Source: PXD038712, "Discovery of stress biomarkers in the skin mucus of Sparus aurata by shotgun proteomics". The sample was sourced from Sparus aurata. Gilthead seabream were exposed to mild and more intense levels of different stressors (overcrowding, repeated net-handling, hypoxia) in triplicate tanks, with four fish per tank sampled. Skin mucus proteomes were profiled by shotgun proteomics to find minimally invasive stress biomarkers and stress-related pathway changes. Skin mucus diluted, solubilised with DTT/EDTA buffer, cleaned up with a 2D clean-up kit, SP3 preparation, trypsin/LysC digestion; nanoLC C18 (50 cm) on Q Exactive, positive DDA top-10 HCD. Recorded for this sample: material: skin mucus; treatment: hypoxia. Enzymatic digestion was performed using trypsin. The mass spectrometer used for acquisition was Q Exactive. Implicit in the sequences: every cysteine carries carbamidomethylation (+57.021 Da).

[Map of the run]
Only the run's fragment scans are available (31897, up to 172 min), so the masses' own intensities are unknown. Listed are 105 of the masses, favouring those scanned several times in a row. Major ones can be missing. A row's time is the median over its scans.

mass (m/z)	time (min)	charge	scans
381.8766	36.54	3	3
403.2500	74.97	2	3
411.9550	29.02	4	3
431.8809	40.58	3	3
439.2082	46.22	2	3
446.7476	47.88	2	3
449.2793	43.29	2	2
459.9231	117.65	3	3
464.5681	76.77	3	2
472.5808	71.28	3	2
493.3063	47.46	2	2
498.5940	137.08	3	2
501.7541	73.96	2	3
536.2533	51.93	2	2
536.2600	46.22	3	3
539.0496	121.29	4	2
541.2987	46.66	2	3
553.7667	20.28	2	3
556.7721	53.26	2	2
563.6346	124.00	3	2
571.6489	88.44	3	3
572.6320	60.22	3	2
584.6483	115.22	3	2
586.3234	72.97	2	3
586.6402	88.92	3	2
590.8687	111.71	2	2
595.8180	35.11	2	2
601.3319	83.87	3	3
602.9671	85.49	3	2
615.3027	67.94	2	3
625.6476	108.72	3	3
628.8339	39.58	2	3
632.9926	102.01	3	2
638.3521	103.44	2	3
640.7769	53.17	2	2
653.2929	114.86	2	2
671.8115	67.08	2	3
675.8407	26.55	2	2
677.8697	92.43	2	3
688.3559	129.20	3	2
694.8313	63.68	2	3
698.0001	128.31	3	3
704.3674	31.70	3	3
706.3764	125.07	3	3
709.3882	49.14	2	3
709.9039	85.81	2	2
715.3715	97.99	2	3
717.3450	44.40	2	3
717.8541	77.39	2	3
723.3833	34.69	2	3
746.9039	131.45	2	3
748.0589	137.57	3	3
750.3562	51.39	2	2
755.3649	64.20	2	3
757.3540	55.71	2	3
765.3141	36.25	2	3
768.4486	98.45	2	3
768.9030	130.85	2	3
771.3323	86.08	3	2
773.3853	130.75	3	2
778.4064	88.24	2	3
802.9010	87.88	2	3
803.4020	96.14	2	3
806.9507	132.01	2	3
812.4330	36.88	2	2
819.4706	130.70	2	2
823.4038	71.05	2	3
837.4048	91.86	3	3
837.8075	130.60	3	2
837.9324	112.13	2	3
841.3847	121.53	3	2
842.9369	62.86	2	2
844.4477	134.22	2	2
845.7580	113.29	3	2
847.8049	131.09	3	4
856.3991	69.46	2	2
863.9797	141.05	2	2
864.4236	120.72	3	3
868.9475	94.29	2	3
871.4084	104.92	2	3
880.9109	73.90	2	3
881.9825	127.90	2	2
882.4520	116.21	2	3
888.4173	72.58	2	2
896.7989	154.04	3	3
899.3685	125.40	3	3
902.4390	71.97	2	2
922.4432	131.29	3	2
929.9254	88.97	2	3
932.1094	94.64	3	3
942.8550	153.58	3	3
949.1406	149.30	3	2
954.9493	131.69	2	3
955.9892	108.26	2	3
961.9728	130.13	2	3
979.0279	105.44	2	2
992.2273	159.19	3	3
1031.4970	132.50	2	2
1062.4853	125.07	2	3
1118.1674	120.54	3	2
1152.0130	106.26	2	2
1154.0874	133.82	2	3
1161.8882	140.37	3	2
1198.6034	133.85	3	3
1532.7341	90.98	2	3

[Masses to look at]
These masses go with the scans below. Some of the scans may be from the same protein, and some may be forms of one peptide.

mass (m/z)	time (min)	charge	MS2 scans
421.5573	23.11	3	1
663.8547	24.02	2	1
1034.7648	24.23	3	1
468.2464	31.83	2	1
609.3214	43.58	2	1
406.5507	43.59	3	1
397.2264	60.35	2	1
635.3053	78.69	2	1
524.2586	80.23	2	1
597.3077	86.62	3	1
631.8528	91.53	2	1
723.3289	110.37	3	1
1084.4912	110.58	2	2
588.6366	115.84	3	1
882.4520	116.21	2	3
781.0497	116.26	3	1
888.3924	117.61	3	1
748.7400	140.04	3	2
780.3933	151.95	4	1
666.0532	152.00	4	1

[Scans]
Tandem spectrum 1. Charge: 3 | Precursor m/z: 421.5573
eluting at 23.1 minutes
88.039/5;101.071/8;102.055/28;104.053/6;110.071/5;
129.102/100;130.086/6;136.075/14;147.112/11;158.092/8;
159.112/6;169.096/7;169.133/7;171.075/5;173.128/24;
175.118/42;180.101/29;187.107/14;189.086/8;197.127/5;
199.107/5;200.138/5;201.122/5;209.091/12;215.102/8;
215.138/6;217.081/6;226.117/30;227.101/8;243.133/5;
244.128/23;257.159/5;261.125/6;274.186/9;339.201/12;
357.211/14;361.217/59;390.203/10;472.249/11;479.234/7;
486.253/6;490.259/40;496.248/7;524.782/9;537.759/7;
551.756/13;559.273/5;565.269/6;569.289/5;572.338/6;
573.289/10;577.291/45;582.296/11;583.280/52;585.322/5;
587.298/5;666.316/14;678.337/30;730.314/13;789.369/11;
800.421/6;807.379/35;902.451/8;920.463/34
Match: VDKLETSESVR (confidence 0.99)
Annotated peaks: 361.217 y3, 577.291 y5, 175.118 y1, 490.259 y4, 807.379 y7, 920.463 y8, 678.337 y6, 102.055 Imm-E, 244.128 internal-DK, 187.107 a2, 357.211 internal-DKL, 789.369 y7-H2O, 472.249 y4-H2O, 582.296 y10++, 573.289 y10-H2O++, 274.186 y2, 524.782 y9++, 189.086 internal-TS, 158.092 y1-NH3, 215.102 b2, 486.253 internal-DKLE, 217.081 internal-SE, 215.138 internal-LE-CO, 243.133 internal-LE, 171.075 internal-TS-H2O, 585.322 b5, 257.159 y2-NH3, 88.039 Imm-D

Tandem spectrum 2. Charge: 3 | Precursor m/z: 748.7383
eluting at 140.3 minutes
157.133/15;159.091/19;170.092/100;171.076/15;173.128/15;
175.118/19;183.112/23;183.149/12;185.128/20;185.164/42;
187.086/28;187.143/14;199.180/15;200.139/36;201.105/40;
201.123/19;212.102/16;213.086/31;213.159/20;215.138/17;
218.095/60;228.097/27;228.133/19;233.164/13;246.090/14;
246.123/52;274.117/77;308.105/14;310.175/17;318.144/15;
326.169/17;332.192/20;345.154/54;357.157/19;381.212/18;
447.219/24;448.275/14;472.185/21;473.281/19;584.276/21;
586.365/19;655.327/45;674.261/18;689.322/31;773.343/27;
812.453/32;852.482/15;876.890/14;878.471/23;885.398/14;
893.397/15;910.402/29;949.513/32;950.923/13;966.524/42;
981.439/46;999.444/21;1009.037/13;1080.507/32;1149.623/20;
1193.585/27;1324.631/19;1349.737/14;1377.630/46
Match: QVTITGSHASISLAEYLINAR (confidence 0.90)
Annotated peaks: 200.139 a2, 949.513 y8, 878.471 y7, 1149.623 y10, 473.281 y4, 586.365 y5, 228.133 b2, 175.118 y1, 1349.737 y12, 1009.037 y19++

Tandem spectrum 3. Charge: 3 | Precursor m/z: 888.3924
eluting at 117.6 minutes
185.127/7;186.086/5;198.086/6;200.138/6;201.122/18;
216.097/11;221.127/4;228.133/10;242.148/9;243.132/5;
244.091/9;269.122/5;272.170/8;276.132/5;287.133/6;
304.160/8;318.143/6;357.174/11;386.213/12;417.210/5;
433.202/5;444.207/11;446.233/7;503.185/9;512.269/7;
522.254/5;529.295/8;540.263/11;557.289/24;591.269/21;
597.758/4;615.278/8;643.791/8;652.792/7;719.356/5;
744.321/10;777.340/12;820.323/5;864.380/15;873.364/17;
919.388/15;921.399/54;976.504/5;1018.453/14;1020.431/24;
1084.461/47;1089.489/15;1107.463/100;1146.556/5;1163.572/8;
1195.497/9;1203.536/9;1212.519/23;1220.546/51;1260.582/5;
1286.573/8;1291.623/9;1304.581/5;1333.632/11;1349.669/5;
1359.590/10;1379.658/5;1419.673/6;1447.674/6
Match: YDSHPGYVVANTFQYGSWGTEER (confidence 0.90)
Annotated peaks: 921.399 y8, 1084.461 y9, 1212.519 y10, 591.269 y5, 919.388 b8, 1089.489 b10, 864.380 y7, 1018.453 b9, 777.340 y6, 216.097 internal-NT, 1359.590 y11, 1195.497 y10-NH3, 1203.536 b11, 503.185 b4, 304.160 y2, 1286.573 b12-H2O, 643.791 b12-H2O++, 652.792 b12++, 318.143 internal-PGY, 198.086 internal-NT-H2O, 287.133 y2-NH3, 1304.581 b12, 433.202 y3, 276.132 internal-FQ, 186.086 internal-AN, 417.210 internal-PGYV, 820.323 b7, 597.758 y10-H2O++
Probable second peptide in the scan: SLENLISFEENDNPR (2+), giving 201.122 b2, 272.170 y2, 386.213 y3, 444.207 b4, 557.289 b5, 615.278 y5, 744.321 y6, 873.364 y7, 1020.431 y8, 1107.463 y9, 1220.546 y10, 1333.632 y11, 1447.674 y12

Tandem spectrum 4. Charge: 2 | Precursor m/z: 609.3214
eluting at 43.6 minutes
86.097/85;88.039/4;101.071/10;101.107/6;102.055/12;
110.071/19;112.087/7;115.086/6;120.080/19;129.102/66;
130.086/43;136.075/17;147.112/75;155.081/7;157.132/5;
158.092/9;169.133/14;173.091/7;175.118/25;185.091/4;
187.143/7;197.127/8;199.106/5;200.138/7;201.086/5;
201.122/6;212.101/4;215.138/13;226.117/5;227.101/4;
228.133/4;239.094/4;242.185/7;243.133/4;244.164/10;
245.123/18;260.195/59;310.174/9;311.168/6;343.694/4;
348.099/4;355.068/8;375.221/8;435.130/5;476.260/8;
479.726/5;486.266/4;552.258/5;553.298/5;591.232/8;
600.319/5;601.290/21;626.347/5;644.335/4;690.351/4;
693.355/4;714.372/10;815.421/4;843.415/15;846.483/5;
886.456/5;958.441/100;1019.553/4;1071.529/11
Match: LTRDDIEDLK (confidence 0.99)
Annotated peaks: 958.441 b8, 86.097 Imm-L/I, 147.112 y1, 129.102 y1-H2O, 260.195 y2, 130.086 y1-NH3, 601.290 b5, 843.415 b7, 215.138 b2, 102.055 Imm-E, 1071.529 b9, 714.372 b6, 197.127 b2-H2O, 375.221 y3, 242.185 y2-H2O, 112.087 Imm-R-NH3, 187.143 a2, 101.107 Imm-K, 600.319 prec-H2O++, 479.726 b8++, 88.039 Imm-D, 243.133 internal-IE, 486.266 b4, 815.421 a7

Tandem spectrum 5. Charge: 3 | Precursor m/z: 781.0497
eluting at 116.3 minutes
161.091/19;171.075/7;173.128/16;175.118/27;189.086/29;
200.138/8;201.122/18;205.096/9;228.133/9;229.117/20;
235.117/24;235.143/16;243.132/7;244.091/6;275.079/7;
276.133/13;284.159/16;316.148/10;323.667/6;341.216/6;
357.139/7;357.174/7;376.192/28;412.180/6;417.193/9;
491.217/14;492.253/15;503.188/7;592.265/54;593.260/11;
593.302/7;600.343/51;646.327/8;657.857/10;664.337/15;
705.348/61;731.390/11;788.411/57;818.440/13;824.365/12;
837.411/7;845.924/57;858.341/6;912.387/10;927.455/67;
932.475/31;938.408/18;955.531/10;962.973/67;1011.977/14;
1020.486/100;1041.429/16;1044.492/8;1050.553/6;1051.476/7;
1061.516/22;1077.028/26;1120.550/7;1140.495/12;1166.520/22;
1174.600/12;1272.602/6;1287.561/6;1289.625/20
Match: TSIDAYDNFDNISLAQRLER (confidence 0.99)
Annotated peaks: 1020.486 y17++, 962.973 y16++, 927.455 y15++, 845.924 y14++, 788.411 y13++, 600.343 y10++, 189.086 b2, 175.118 y1, 1077.028 y18++, 229.117 internal-ID, 161.091 a2, 201.122 internal-SI, 284.159 b3-H2O, 173.128 internal-SI-CO, 1011.977 y17-NH3++, 731.390 y12++, 955.531 y8-NH3, 316.148 internal-SID, 657.857 y11++, 417.193 b4, 228.133 internal-NI, 200.138 internal-NI-CO, 171.075 b2-H2O, 243.132 internal-LE, 1120.550 y19++, 837.411 y14-NH3++
Probable second peptide in the scan: HPSAVTACNLDLENLITDSNR (3+), giving 235.117 b2, 376.192 y3, 491.217 y4, 492.253 b5, 592.265 y5, 593.302 b6, 664.337 b7, 705.348 y6, 824.365 b8, 932.475 y8, 938.408 b9, 1061.516 y9, 1166.520 b11, 1174.600 y10, 1289.625 y11

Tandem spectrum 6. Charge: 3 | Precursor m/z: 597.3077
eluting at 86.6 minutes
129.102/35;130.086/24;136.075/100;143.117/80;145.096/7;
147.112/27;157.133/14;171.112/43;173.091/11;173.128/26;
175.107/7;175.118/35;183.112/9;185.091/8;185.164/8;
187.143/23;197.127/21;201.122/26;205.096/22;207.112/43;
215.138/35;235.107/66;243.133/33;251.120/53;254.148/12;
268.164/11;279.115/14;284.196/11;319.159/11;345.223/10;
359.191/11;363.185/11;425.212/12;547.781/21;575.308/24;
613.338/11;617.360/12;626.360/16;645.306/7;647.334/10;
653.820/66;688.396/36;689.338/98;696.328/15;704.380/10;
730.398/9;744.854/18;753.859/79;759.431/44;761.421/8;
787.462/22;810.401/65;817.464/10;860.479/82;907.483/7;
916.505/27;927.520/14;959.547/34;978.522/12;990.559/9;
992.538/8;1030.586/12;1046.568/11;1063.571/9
Match: GILEAPDRLEAAESYR (confidence 0.99)
Annotated peaks: 136.075 Imm-Y, 689.338 y12++, 143.117 a2, 753.859 y13++, 653.820 y11++, 810.401 y14++, 171.112 b2, 175.118 y1, 547.781 y9++, 744.854 y13-H2O++, 696.328 y6, 425.212 y3, 284.196 b3, 645.306 y11-NH3++

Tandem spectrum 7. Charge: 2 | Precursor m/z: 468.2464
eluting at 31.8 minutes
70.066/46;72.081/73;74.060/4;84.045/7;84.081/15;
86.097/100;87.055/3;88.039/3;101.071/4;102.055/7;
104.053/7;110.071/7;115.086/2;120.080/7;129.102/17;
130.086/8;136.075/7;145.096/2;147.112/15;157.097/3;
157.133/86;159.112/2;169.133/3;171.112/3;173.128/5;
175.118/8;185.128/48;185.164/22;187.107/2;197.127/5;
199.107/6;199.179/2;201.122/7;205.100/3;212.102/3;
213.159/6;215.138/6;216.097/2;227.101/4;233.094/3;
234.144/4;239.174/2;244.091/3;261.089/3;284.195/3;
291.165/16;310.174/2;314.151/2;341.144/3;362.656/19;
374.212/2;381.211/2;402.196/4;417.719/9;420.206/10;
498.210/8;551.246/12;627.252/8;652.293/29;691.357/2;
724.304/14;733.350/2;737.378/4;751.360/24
Match: ALVTMEGSK (confidence 0.99)
Annotated peaks: 86.097 Imm-L/I, 157.133 a2, 72.081 Imm-V, 185.128 b2, 652.293 y6, 751.360 y7, 185.164 internal-LV-CO, 129.102 y1-H2O, 291.165 y3, 84.081 Imm-K-NH3, 147.112 y1, 551.246 y5, 420.206 y4, 130.086 y1-NH3, 102.055 Imm-E, 84.045 Imm-E-H2O, 201.122 internal-VT, 104.053 Imm-M, 213.159 internal-LV, 173.128 internal-VT-CO, 234.144 y2, 402.196 y4-H2O, 74.060 Imm-T, 233.094 internal-TM, 205.100 internal-TM-CO, 261.089 internal-ME, 284.195 b3, 733.350 y7-H2O

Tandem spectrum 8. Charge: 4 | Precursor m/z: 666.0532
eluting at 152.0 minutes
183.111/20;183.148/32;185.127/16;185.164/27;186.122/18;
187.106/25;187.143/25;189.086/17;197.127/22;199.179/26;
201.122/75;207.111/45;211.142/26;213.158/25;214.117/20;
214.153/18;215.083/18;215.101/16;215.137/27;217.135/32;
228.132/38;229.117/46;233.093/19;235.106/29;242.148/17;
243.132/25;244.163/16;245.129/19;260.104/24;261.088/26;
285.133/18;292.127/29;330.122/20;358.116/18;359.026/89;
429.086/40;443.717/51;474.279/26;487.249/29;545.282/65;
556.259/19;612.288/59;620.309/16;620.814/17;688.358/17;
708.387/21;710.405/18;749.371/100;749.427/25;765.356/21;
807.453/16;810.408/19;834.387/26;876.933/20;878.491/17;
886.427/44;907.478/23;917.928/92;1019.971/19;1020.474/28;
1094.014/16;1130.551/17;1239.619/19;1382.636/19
Match: AGMESFGFPAHFHDMLHGFPICR (confidence 0.90)
Annotated peaks: 749.371 y6, 917.928 y15++, 545.282 y4, 612.288 y15+++, 443.717 y7++, 886.427 y7, 292.127 internal-SFG, 1020.474 y17++ M+1, 260.104 b3, 765.356 y12++, 1382.636 y11, 556.259 y13+++, 1019.971 y17++, 1130.551 y9

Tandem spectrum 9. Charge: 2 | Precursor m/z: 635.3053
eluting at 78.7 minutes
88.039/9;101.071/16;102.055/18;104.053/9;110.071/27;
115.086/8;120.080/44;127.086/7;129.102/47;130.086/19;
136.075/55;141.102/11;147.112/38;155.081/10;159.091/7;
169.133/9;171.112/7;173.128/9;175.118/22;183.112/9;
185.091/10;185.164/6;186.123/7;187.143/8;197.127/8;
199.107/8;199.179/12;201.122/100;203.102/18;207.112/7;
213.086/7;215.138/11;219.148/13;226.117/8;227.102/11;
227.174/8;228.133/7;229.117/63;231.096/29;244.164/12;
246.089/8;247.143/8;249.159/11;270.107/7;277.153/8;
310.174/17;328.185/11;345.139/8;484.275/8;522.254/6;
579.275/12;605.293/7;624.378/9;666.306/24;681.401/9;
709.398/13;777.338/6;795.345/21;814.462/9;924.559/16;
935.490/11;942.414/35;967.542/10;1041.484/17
Match: DIVFESGPDYK (confidence 0.99)
Annotated peaks: 201.122 a2, 229.117 b2, 136.075 Imm-Y, 129.102 y1-H2O, 120.080 Imm-F, 147.112 y1, 942.414 y8, 666.306 y6, 795.345 y7, 130.086 y1-NH3, 102.055 Imm-E, 310.174 y2, 1041.484 y9, 219.148 internal-VF-CO, 579.275 y5, 328.185 b3, 185.091 internal-PD-CO, 155.081 internal-GP, 88.039 a1, 247.143 internal-VF, 270.107 internal-GPD, 213.086 internal-PD, 127.086 internal-GP-CO, 522.254 y4, 777.338 y7-H2O

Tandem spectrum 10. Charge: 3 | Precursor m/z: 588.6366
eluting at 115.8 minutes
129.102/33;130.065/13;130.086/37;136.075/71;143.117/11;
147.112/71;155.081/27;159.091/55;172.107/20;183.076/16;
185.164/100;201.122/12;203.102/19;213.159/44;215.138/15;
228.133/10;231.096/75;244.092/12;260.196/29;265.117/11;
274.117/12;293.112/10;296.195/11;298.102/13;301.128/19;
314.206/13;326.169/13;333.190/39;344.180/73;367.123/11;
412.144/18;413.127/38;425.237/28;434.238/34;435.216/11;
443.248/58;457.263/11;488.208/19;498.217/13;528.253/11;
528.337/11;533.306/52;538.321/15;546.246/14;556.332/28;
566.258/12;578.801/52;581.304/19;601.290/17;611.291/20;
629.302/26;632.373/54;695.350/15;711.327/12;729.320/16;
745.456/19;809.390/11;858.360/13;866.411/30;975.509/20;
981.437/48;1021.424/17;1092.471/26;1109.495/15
Match: VITELVQDGNNFTWK (confidence 0.99)
Annotated peaks: 185.164 a2, 231.096 internal-TE, 344.180 internal-ITE, 147.112 y1, 443.248 b4, 159.091 Imm-W, 981.437 y8, 213.159 b2, 333.190 y2, 130.086 y1-NH3, 434.238 y3, 129.102 y1-H2O, 866.411 y7, 556.332 b5, 425.237 b4-H2O, 1092.471 y9-NH3, 581.304 y4, 203.102 internal-TE-CO, 215.138 internal-IT, 1109.495 y9, 538.321 b5-H2O, 695.350 y5, 546.246 y9-H2O++, 326.169 internal-ITE-H2O, 314.206 b3, 244.092 internal-QD, 457.263 internal-ITEL, 528.337 a5, 296.195 b3-H2O, 809.390 y6, 228.133 internal-VQ

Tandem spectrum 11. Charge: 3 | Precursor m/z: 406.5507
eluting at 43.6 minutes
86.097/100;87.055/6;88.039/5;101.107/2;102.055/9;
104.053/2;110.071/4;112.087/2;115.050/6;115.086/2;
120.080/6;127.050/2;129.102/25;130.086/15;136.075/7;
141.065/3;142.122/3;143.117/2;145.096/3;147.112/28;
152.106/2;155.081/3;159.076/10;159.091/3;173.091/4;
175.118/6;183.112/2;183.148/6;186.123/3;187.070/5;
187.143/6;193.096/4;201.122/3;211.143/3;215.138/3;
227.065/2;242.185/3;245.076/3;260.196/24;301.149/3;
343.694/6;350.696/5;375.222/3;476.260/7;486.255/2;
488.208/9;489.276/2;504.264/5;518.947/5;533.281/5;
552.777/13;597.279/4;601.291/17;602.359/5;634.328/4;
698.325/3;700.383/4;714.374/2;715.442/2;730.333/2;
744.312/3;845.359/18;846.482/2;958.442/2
Same neutral mass as scan 4, at another charge and at about the same time. Shared peaks include scan 4's b2, b5, b6, b8, y1, y2 and y3.
Match: LTRDDIEDLK (confidence 0.99)
Annotated peaks: 86.097 Imm-L/I, 147.112 y1, 129.102 y1-H2O, 260.196 y2, 601.291 b5, 130.086 y1-NH3, 552.777 y9++, 102.055 Imm-E, 488.208 internal-TRDD, 187.143 a2, 504.264 y4, 88.039 Imm-D, 301.149 b5++, 215.138 b2, 242.185 y2-H2O, 375.222 y3, 245.076 internal-ED, 186.123 b3++, 958.442 b8, 714.374 b6, 486.255 y4-H2O, 101.107 Imm-K, 227.065 internal-ED-H2O, 112.087 Imm-R-NH3

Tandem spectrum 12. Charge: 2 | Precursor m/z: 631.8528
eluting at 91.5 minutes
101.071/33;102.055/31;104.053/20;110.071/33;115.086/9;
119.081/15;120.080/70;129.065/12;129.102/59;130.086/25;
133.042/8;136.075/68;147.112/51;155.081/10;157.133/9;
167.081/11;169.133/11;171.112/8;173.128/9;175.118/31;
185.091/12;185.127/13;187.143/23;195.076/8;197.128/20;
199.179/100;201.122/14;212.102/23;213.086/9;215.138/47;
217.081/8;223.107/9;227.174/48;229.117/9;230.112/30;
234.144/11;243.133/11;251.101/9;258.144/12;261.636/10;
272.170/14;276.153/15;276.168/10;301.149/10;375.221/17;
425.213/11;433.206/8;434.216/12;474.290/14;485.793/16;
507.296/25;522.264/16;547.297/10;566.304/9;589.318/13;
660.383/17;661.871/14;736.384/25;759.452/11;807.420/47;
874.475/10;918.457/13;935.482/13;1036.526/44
Match: ILTQAFDVVEK (confidence 0.99)
Annotated peaks: 199.179 a2, 120.080 Imm-F, 129.102 y1-H2O, 147.112 y1, 227.174 b2, 807.420 y7, 1036.526 y9, 101.071 Imm-Q, 102.055 Imm-E, 736.384 y6, 130.086 y1-NH3, 375.221 y3, 276.153 y2, 474.290 y4, 935.482 y8, 918.457 y8-NH3, 589.318 y5, 258.144 y2-H2O, 301.149 internal-TQA, 566.304 y10-H2O++, 433.206 internal-AFDV
Probable second peptide in the scan: MGTTDVLIAGMR (2+), giving 175.118 y1, 434.216 y4, 547.297 y5, 660.383 y6, 759.452 y7, 874.475 y8

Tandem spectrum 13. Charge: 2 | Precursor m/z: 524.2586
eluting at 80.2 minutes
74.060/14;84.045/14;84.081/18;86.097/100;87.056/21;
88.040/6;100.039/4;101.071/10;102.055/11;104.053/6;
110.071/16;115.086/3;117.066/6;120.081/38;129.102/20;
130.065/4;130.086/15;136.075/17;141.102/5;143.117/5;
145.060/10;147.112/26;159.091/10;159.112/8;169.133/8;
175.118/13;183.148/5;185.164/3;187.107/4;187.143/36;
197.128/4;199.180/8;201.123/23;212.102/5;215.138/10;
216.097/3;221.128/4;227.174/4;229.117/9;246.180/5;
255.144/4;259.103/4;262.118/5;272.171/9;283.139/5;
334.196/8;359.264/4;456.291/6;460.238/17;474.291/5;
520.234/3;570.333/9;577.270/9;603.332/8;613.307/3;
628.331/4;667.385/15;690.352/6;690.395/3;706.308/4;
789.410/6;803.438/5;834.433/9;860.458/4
Match: SGNWEDLVK (confidence 0.99)
Annotated peaks: 86.097 Imm-L/I, 147.112 y1, 87.056 Imm-N, 129.102 y1-H2O, 84.081 Imm-K-NH3, 130.086 y1-NH3, 84.045 Imm-E-H2O, 102.055 Imm-E, 145.060 b2, 159.091 Imm-W, 603.332 y5, 117.066 a2, 789.410 y6, 88.040 Imm-D, 246.180 y2, 474.291 y4, 259.103 b3, 359.264 y3

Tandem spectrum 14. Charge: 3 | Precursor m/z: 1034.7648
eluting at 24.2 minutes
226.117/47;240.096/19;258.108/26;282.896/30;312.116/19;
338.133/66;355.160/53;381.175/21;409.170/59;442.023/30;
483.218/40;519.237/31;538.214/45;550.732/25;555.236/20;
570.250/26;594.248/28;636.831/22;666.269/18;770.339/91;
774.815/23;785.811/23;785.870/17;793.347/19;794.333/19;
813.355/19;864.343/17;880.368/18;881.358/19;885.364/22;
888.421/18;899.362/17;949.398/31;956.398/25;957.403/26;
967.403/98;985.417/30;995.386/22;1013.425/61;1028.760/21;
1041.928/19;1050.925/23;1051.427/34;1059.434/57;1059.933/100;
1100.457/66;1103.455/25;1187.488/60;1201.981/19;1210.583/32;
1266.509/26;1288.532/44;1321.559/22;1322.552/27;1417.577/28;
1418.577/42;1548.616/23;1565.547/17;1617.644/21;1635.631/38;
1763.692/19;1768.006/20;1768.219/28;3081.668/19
Match: QPEAEQQSSPQEQSMETSSGADGGHDQEK (confidence 0.99)
Annotated peaks: 1059.933 y20++ M+1, 967.403 b9-H2O, 770.339 y7, 338.133 b3-NH3, 1100.457 y11, 1013.425 y10, 1187.488 y12, 409.170 b4-NH3, 1059.434 y20++, 355.160 b3, 226.117 b2, 538.214 b5-NH3, 1288.532 y13, 1418.577 y14 M+1, 483.218 internal-PQEQ, 1051.427 y20-NH3++ M+1, 519.237 y4, 985.417 b9, 594.248 y12++, 1417.577 y14, 1322.552 b12-NH3, 258.108 internal-EQ, 957.403 y9 M+1, 570.250 internal-PQEQS, 550.732 y11++, 956.398 y9, 1050.925 y20-NH3++, 774.815 y15++, 1548.616 y15, 1321.559 b12-H2O, 885.364 y8, 1028.760 prec-H2O+++, 1617.644 y16-H2O, 555.236 b5, 793.347 b7-H2O, 1763.692 y17, 794.333 b7-NH3, 1201.981 y23-NH3++, 881.358 b8-NH3, 240.096 internal-EQ-H2O, 666.269 b6-NH3, 880.368 b8-H2O

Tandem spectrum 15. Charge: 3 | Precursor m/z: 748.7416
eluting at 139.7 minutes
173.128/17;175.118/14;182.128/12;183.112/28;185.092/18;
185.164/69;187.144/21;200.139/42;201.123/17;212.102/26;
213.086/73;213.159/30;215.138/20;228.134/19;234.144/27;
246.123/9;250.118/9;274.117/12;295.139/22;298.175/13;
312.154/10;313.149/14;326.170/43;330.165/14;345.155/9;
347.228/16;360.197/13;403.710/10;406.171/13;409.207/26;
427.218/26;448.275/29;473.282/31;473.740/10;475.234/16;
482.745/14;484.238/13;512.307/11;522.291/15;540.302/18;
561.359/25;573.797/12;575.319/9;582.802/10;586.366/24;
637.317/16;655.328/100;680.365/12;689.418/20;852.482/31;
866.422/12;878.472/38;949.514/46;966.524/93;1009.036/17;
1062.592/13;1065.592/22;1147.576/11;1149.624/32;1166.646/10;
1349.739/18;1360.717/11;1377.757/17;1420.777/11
Same precursor as scan 2. Recurring here: that scan's y1, y4, y5, y7, y8, y10, y12 and y19++.
Match: QVTITGSHASISLAEYLINAR (confidence 0.90)
Annotated peaks: 949.514 y8, 200.139 a2, 878.472 y7, 1149.624 y10, 473.282 y4, 586.366 y5, 228.134 b2, 1349.739 y12, 1009.036 y19++, 175.118 y1, 482.745 b10-H2O++, 1062.592 y9, 360.197 y3, 1420.777 y13, 582.802 b12-H2O++, 312.154 b3-NH3, 403.710 b8-H2O++, 575.319 y10++

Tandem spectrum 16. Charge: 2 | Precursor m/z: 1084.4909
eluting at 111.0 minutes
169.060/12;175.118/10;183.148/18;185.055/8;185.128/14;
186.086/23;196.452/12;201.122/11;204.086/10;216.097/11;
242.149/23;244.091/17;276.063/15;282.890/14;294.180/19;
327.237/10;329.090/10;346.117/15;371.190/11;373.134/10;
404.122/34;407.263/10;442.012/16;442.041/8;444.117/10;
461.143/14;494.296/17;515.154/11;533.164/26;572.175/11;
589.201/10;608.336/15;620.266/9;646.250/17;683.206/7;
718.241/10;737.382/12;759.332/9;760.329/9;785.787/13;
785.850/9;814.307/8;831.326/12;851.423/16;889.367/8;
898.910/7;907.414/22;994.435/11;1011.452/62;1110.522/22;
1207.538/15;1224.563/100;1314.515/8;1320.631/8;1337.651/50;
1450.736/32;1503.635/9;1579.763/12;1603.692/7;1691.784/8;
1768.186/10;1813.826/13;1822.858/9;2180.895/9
Match: GQCDQELINVCNENSLFK (confidence 0.99)
Annotated peaks: 1224.563 y10, 1011.452 y8, 1337.651 y11, 404.122 internal-QCD, 1450.736 y12, 533.164 internal-CDQE, 186.086 b2, 1110.522 y9, 294.180 y2, 494.296 y4, 244.091 internal-DQ, 851.423 y7, 1207.538 y10-NH3, 346.117 b3, 276.063 internal-CD, 608.336 y5, 461.143 b4, 1579.763 y13, 169.060 b2-NH3, 831.326 b7, 737.382 y6, 572.175 b5-NH3, 201.122 internal-SL, 216.097 internal-DQ-CO, 994.435 y8-NH3, 371.190 internal-QEL, 718.241 b6, 373.134 internal-DQE, 589.201 b5, 407.263 y3, 444.117 b4-NH3, 329.090 b3-NH3, 1822.858 y15, 814.307 b7-NH3, 1320.631 y11-NH3

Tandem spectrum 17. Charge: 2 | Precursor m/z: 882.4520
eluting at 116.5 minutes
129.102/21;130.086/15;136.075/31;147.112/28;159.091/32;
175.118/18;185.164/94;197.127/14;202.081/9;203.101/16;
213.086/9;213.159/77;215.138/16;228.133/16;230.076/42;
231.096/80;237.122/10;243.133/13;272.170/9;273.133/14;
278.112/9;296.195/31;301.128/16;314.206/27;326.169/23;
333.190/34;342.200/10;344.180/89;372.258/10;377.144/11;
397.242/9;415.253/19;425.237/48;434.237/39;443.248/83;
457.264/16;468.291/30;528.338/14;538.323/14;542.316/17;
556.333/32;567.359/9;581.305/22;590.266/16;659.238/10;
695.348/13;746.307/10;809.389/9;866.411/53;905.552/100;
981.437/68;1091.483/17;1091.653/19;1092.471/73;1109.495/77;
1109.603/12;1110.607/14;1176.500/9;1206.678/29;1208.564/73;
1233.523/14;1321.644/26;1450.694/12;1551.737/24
Same neutral mass as scan 10, in a different charge state. The peaks in common include scan 10's y2, y3, y4, y5, y6, y7, y8 and y9.
Match: VITELVQDGNNFTWK (confidence 0.99)
Annotated peaks: 185.164 a2, 344.180 internal-ITE, 443.248 b4, 231.096 internal-TE, 213.159 b2, 1109.495 y9, 1208.564 y10, 1092.471 y9-NH3, 981.437 y8, 866.411 y7, 425.237 b4-H2O, 434.237 y3, 333.190 y2, 159.091 Imm-W, 556.333 b5, 296.195 b3-H2O, 147.112 y1, 314.206 b3, 1321.644 y11, 1551.737 y13, 326.169 internal-ITE-H2O, 581.305 y4, 129.102 y1-H2O, 415.253 a4, 1091.483 y9-H2O, 215.138 internal-IT, 228.133 internal-VQ, 203.101 internal-TE-CO, 457.264 internal-ITEL, 130.086 y1-NH3, 197.127 internal-IT-H2O, 538.323 b5-H2O, 528.338 a5, 695.348 y5, 243.133 internal-EL, 1450.694 y12, 342.200 internal-ELV, 809.389 y6, 213.086 internal-TE-H2O

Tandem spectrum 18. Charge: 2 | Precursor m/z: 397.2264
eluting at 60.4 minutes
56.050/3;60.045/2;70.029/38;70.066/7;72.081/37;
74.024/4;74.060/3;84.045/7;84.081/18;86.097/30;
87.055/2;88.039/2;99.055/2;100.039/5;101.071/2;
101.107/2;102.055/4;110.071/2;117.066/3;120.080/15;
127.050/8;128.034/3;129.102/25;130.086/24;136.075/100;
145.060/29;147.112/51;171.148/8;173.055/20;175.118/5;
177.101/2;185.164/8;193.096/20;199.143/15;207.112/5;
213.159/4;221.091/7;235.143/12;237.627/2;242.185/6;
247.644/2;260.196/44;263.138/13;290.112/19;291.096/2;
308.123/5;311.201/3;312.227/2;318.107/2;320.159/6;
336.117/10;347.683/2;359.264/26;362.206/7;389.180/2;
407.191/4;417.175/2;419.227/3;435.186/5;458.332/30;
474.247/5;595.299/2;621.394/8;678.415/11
Match: GDYVVLK (confidence 0.98)
Annotated peaks: 136.075 Imm-Y, 147.112 y1, 260.196 y2, 72.081 Imm-V, 86.097 Imm-L/I, 458.332 y4, 145.060 a2, 359.264 y3, 129.102 y1-H2O, 130.086 y1-NH3, 173.055 b2, 84.081 Imm-K-NH3, 199.143 internal-VV, 263.138 internal-YV, 235.143 internal-YV-CO, 336.117 b3, 621.394 y5, 171.148 internal-VV-CO, 185.164 internal-VL-CO, 362.206 internal-YVV, 242.185 y2-H2O, 308.123 a3, 435.186 b4, 213.159 internal-VL, 407.191 a4, 311.201 y5++, 417.175 b4-H2O, 312.227 internal-VVL, 318.107 b3-H2O, 88.039 Imm-D, 101.107 Imm-K

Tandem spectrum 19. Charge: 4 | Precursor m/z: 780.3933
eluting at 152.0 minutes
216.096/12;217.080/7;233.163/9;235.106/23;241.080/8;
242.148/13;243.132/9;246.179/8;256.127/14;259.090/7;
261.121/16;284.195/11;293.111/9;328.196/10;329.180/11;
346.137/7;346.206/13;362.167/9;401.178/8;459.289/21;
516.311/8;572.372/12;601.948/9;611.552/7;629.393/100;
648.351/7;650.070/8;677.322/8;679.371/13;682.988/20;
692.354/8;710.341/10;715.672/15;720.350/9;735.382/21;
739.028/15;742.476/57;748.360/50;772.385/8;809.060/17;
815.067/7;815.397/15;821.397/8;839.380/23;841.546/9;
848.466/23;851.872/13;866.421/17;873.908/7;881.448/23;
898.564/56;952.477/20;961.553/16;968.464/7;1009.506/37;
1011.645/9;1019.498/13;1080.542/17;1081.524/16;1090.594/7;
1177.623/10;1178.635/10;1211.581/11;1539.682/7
Match: [Acetyl]-AFTGKYELESQENYEEFLGVIGLLQAK (confidence 0.99)
Annotated peaks: 629.393 y6, 742.476 y7, 898.564 y9, 839.380 b7, 459.289 y4, 952.477 b8, 261.121 b2, 851.872 b14++, 346.206 y3, 242.148 internal-LQ, 572.372 y5, 216.096 internal-SQ, 329.180 y3-NH3, 284.195 internal-IGL, 328.196 y3-H2O, 710.341 b6, 293.111 internal-YE, 362.167 b3, 1011.645 y10, 841.546 y8, 243.132 internal-EL, 401.178 b4-H2O, 241.080 internal-EE-H2O, 1539.682 b13, 217.080 internal-ES, 259.090 internal-EE

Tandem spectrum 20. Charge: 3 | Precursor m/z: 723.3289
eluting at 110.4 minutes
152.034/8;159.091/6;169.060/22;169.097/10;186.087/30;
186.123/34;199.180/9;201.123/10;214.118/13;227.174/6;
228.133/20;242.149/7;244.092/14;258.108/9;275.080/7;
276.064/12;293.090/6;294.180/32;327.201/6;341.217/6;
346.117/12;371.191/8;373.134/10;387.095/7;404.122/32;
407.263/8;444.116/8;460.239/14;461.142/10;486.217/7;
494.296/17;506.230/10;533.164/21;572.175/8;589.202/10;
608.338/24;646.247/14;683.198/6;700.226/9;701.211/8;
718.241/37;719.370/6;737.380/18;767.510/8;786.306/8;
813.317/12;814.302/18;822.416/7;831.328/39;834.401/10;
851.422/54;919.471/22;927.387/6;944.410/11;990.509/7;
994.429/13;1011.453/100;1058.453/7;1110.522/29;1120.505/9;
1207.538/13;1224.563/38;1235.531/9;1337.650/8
Same neutral mass as scan 16, in a different charge state. The peaks in common include scan 16's y4, y5, y6, y7, y8, y9, y10 and y11.
Match: GQCDQELINVCNENSLFK (confidence 0.99)
Annotated peaks: 1011.453 y8, 851.422 y7, 831.328 b7, 1224.563 y10, 718.241 b6, 186.123 internal-NV-CO, 404.122 internal-QCD, 294.180 y2, 186.087 b2, 1110.522 y9, 608.338 y5, 169.060 b2-NH3, 533.164 internal-CDQE, 228.133 internal-IN, 737.380 y6, 814.302 b7-NH3, 494.296 y4, 244.092 internal-DQ, 994.429 y8-NH3, 214.118 internal-NV, 1207.538 y10-NH3, 813.317 b7-H2O, 346.117 b3, 276.064 internal-CD, 944.410 b8, 373.134 internal-DQE, 834.401 y7-NH3, 461.142 b4, 589.202 b5, 201.123 internal-SL, 506.230 y8++, 199.180 internal-LI-CO, 258.108 internal-QE, 700.226 b6-H2O, 701.211 b6-NH3, 1337.650 y11, 444.116 b4-NH3, 407.263 y3, 371.191 internal-QEL, 572.175 b5-NH3, 275.080 internal-CN, 486.217 internal-DQEL, 1058.453 b9, 327.201 internal-INV, 719.370 y6-H2O, 227.174 internal-LI, 341.217 internal-LIN, 927.387 b8-NH3

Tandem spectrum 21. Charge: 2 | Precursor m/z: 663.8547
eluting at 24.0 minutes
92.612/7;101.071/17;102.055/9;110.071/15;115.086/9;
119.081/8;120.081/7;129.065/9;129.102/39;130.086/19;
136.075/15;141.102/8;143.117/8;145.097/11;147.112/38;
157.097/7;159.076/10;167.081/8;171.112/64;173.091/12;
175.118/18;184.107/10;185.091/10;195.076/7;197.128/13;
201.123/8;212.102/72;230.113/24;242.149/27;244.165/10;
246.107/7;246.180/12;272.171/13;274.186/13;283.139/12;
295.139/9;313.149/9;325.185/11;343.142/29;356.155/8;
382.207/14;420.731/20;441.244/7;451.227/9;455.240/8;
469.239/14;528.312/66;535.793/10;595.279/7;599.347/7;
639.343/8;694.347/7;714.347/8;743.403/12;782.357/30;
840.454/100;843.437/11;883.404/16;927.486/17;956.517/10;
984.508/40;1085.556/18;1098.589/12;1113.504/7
Match: LGATGSPSQPNAVK (confidence 0.99)
Annotated peaks: 840.454 y8, 212.102 internal-PN, 528.312 y5, 171.112 b2, 984.508 y10, 129.102 y1-H2O, 147.112 y1, 782.357 b9-NH3, 242.149 b3, 230.113 internal-GAT, 420.731 y8++, 130.086 y1-NH3, 1085.556 y11, 101.071 Imm-Q, 927.486 y9, 382.207 b5-H2O, 469.239 b6-H2O, 246.180 y2, 743.403 y7, 283.139 internal-PNA, 173.091 internal-AT, 325.185 b4-H2O, 145.097 internal-AT-CO, 184.107 internal-PN-CO, 185.091 internal-SP, 159.076 internal-TG, 295.139 internal-PSQ-H2O, 129.065 internal-GA, 313.149 internal-PSQ, 167.081 internal-SP-H2O, 455.240 y9-H2O++, 143.117 a2, 639.343 y6-NH3, 157.097 internal-SP-CO, 595.279 internal-PSQPNA, 246.107 internal-TGS

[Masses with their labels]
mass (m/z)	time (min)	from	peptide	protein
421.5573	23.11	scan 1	VDKLETSESVR	cltca
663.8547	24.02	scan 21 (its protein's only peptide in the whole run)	LGATGSPSQPNAVK	RBM25 (rests on one peptide)
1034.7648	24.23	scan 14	QPEAEQQSSPQEQSMETSSGADGGHDQEK	TRMT6
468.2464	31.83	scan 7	ALVTMEGSK	FABP6
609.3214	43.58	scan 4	LTRDDIEDLK	TRMT6
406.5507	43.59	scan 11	LTRDDIEDLK	TRMT6
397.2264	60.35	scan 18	GDYVVLK	TRMT6
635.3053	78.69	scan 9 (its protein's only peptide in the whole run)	DIVFESGPDYK	PGGHG (rests on one peptide)
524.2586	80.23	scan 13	SGNWEDLVK	cltca
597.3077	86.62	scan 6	GILEAPDRLEAAESYR	UMPS
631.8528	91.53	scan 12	ILTQAFDVVEK	TAB1
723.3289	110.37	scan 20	GQCDQELINVCNENSLFK	cltca
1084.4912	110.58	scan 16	GQCDQELINVCNENSLFK	cltca
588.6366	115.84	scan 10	VITELVQDGNNFTWK	FABP6
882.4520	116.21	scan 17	VITELVQDGNNFTWK	FABP6
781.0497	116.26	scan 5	TSIDAYDNFDNISLAQRLER	cltca
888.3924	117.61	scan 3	YDSHPGYVVANTFQYGSWGTEER	Galectin (A0A671VTX0)
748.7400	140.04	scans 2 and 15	QVTITGSHASISLAEYLINAR	Poly(rC) binding protein 2 (A0A671WBR0)
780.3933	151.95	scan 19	[Acetyl]-AFTGKYELESQENYEEFLGVIGLLQAK	FABP6
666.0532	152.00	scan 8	AGMESFGFPAHFHDMLHGFPICR	TRMT6

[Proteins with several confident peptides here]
- Scans 1, 5, 13, 16 and 20: 4 peptides of Clathrin heavy chain (cltca, A0A671V0B5). These scans cover residues 929-946, 1152-1160, 1487-1506 and 1622-1632 of its 1690 residues.
- Scans 4, 8, 11, 14 and 18: 4 peptides of tRNA (adenine(58)-N(1))-methyltransferase non-catalytic subunit TRM6 (TRMT6, A0A671U5F9). These scans cover residues 16-22, 99-108, 232-254 and 287-315 of its 470 residues.
- Scans 7, 10, 17 and 19: 3 peptides of Fatty acid binding protein 6 (FABP6, A0A671UIH7). These scans cover residues 2-28, 33-47 and 77-85 of its 125 residues.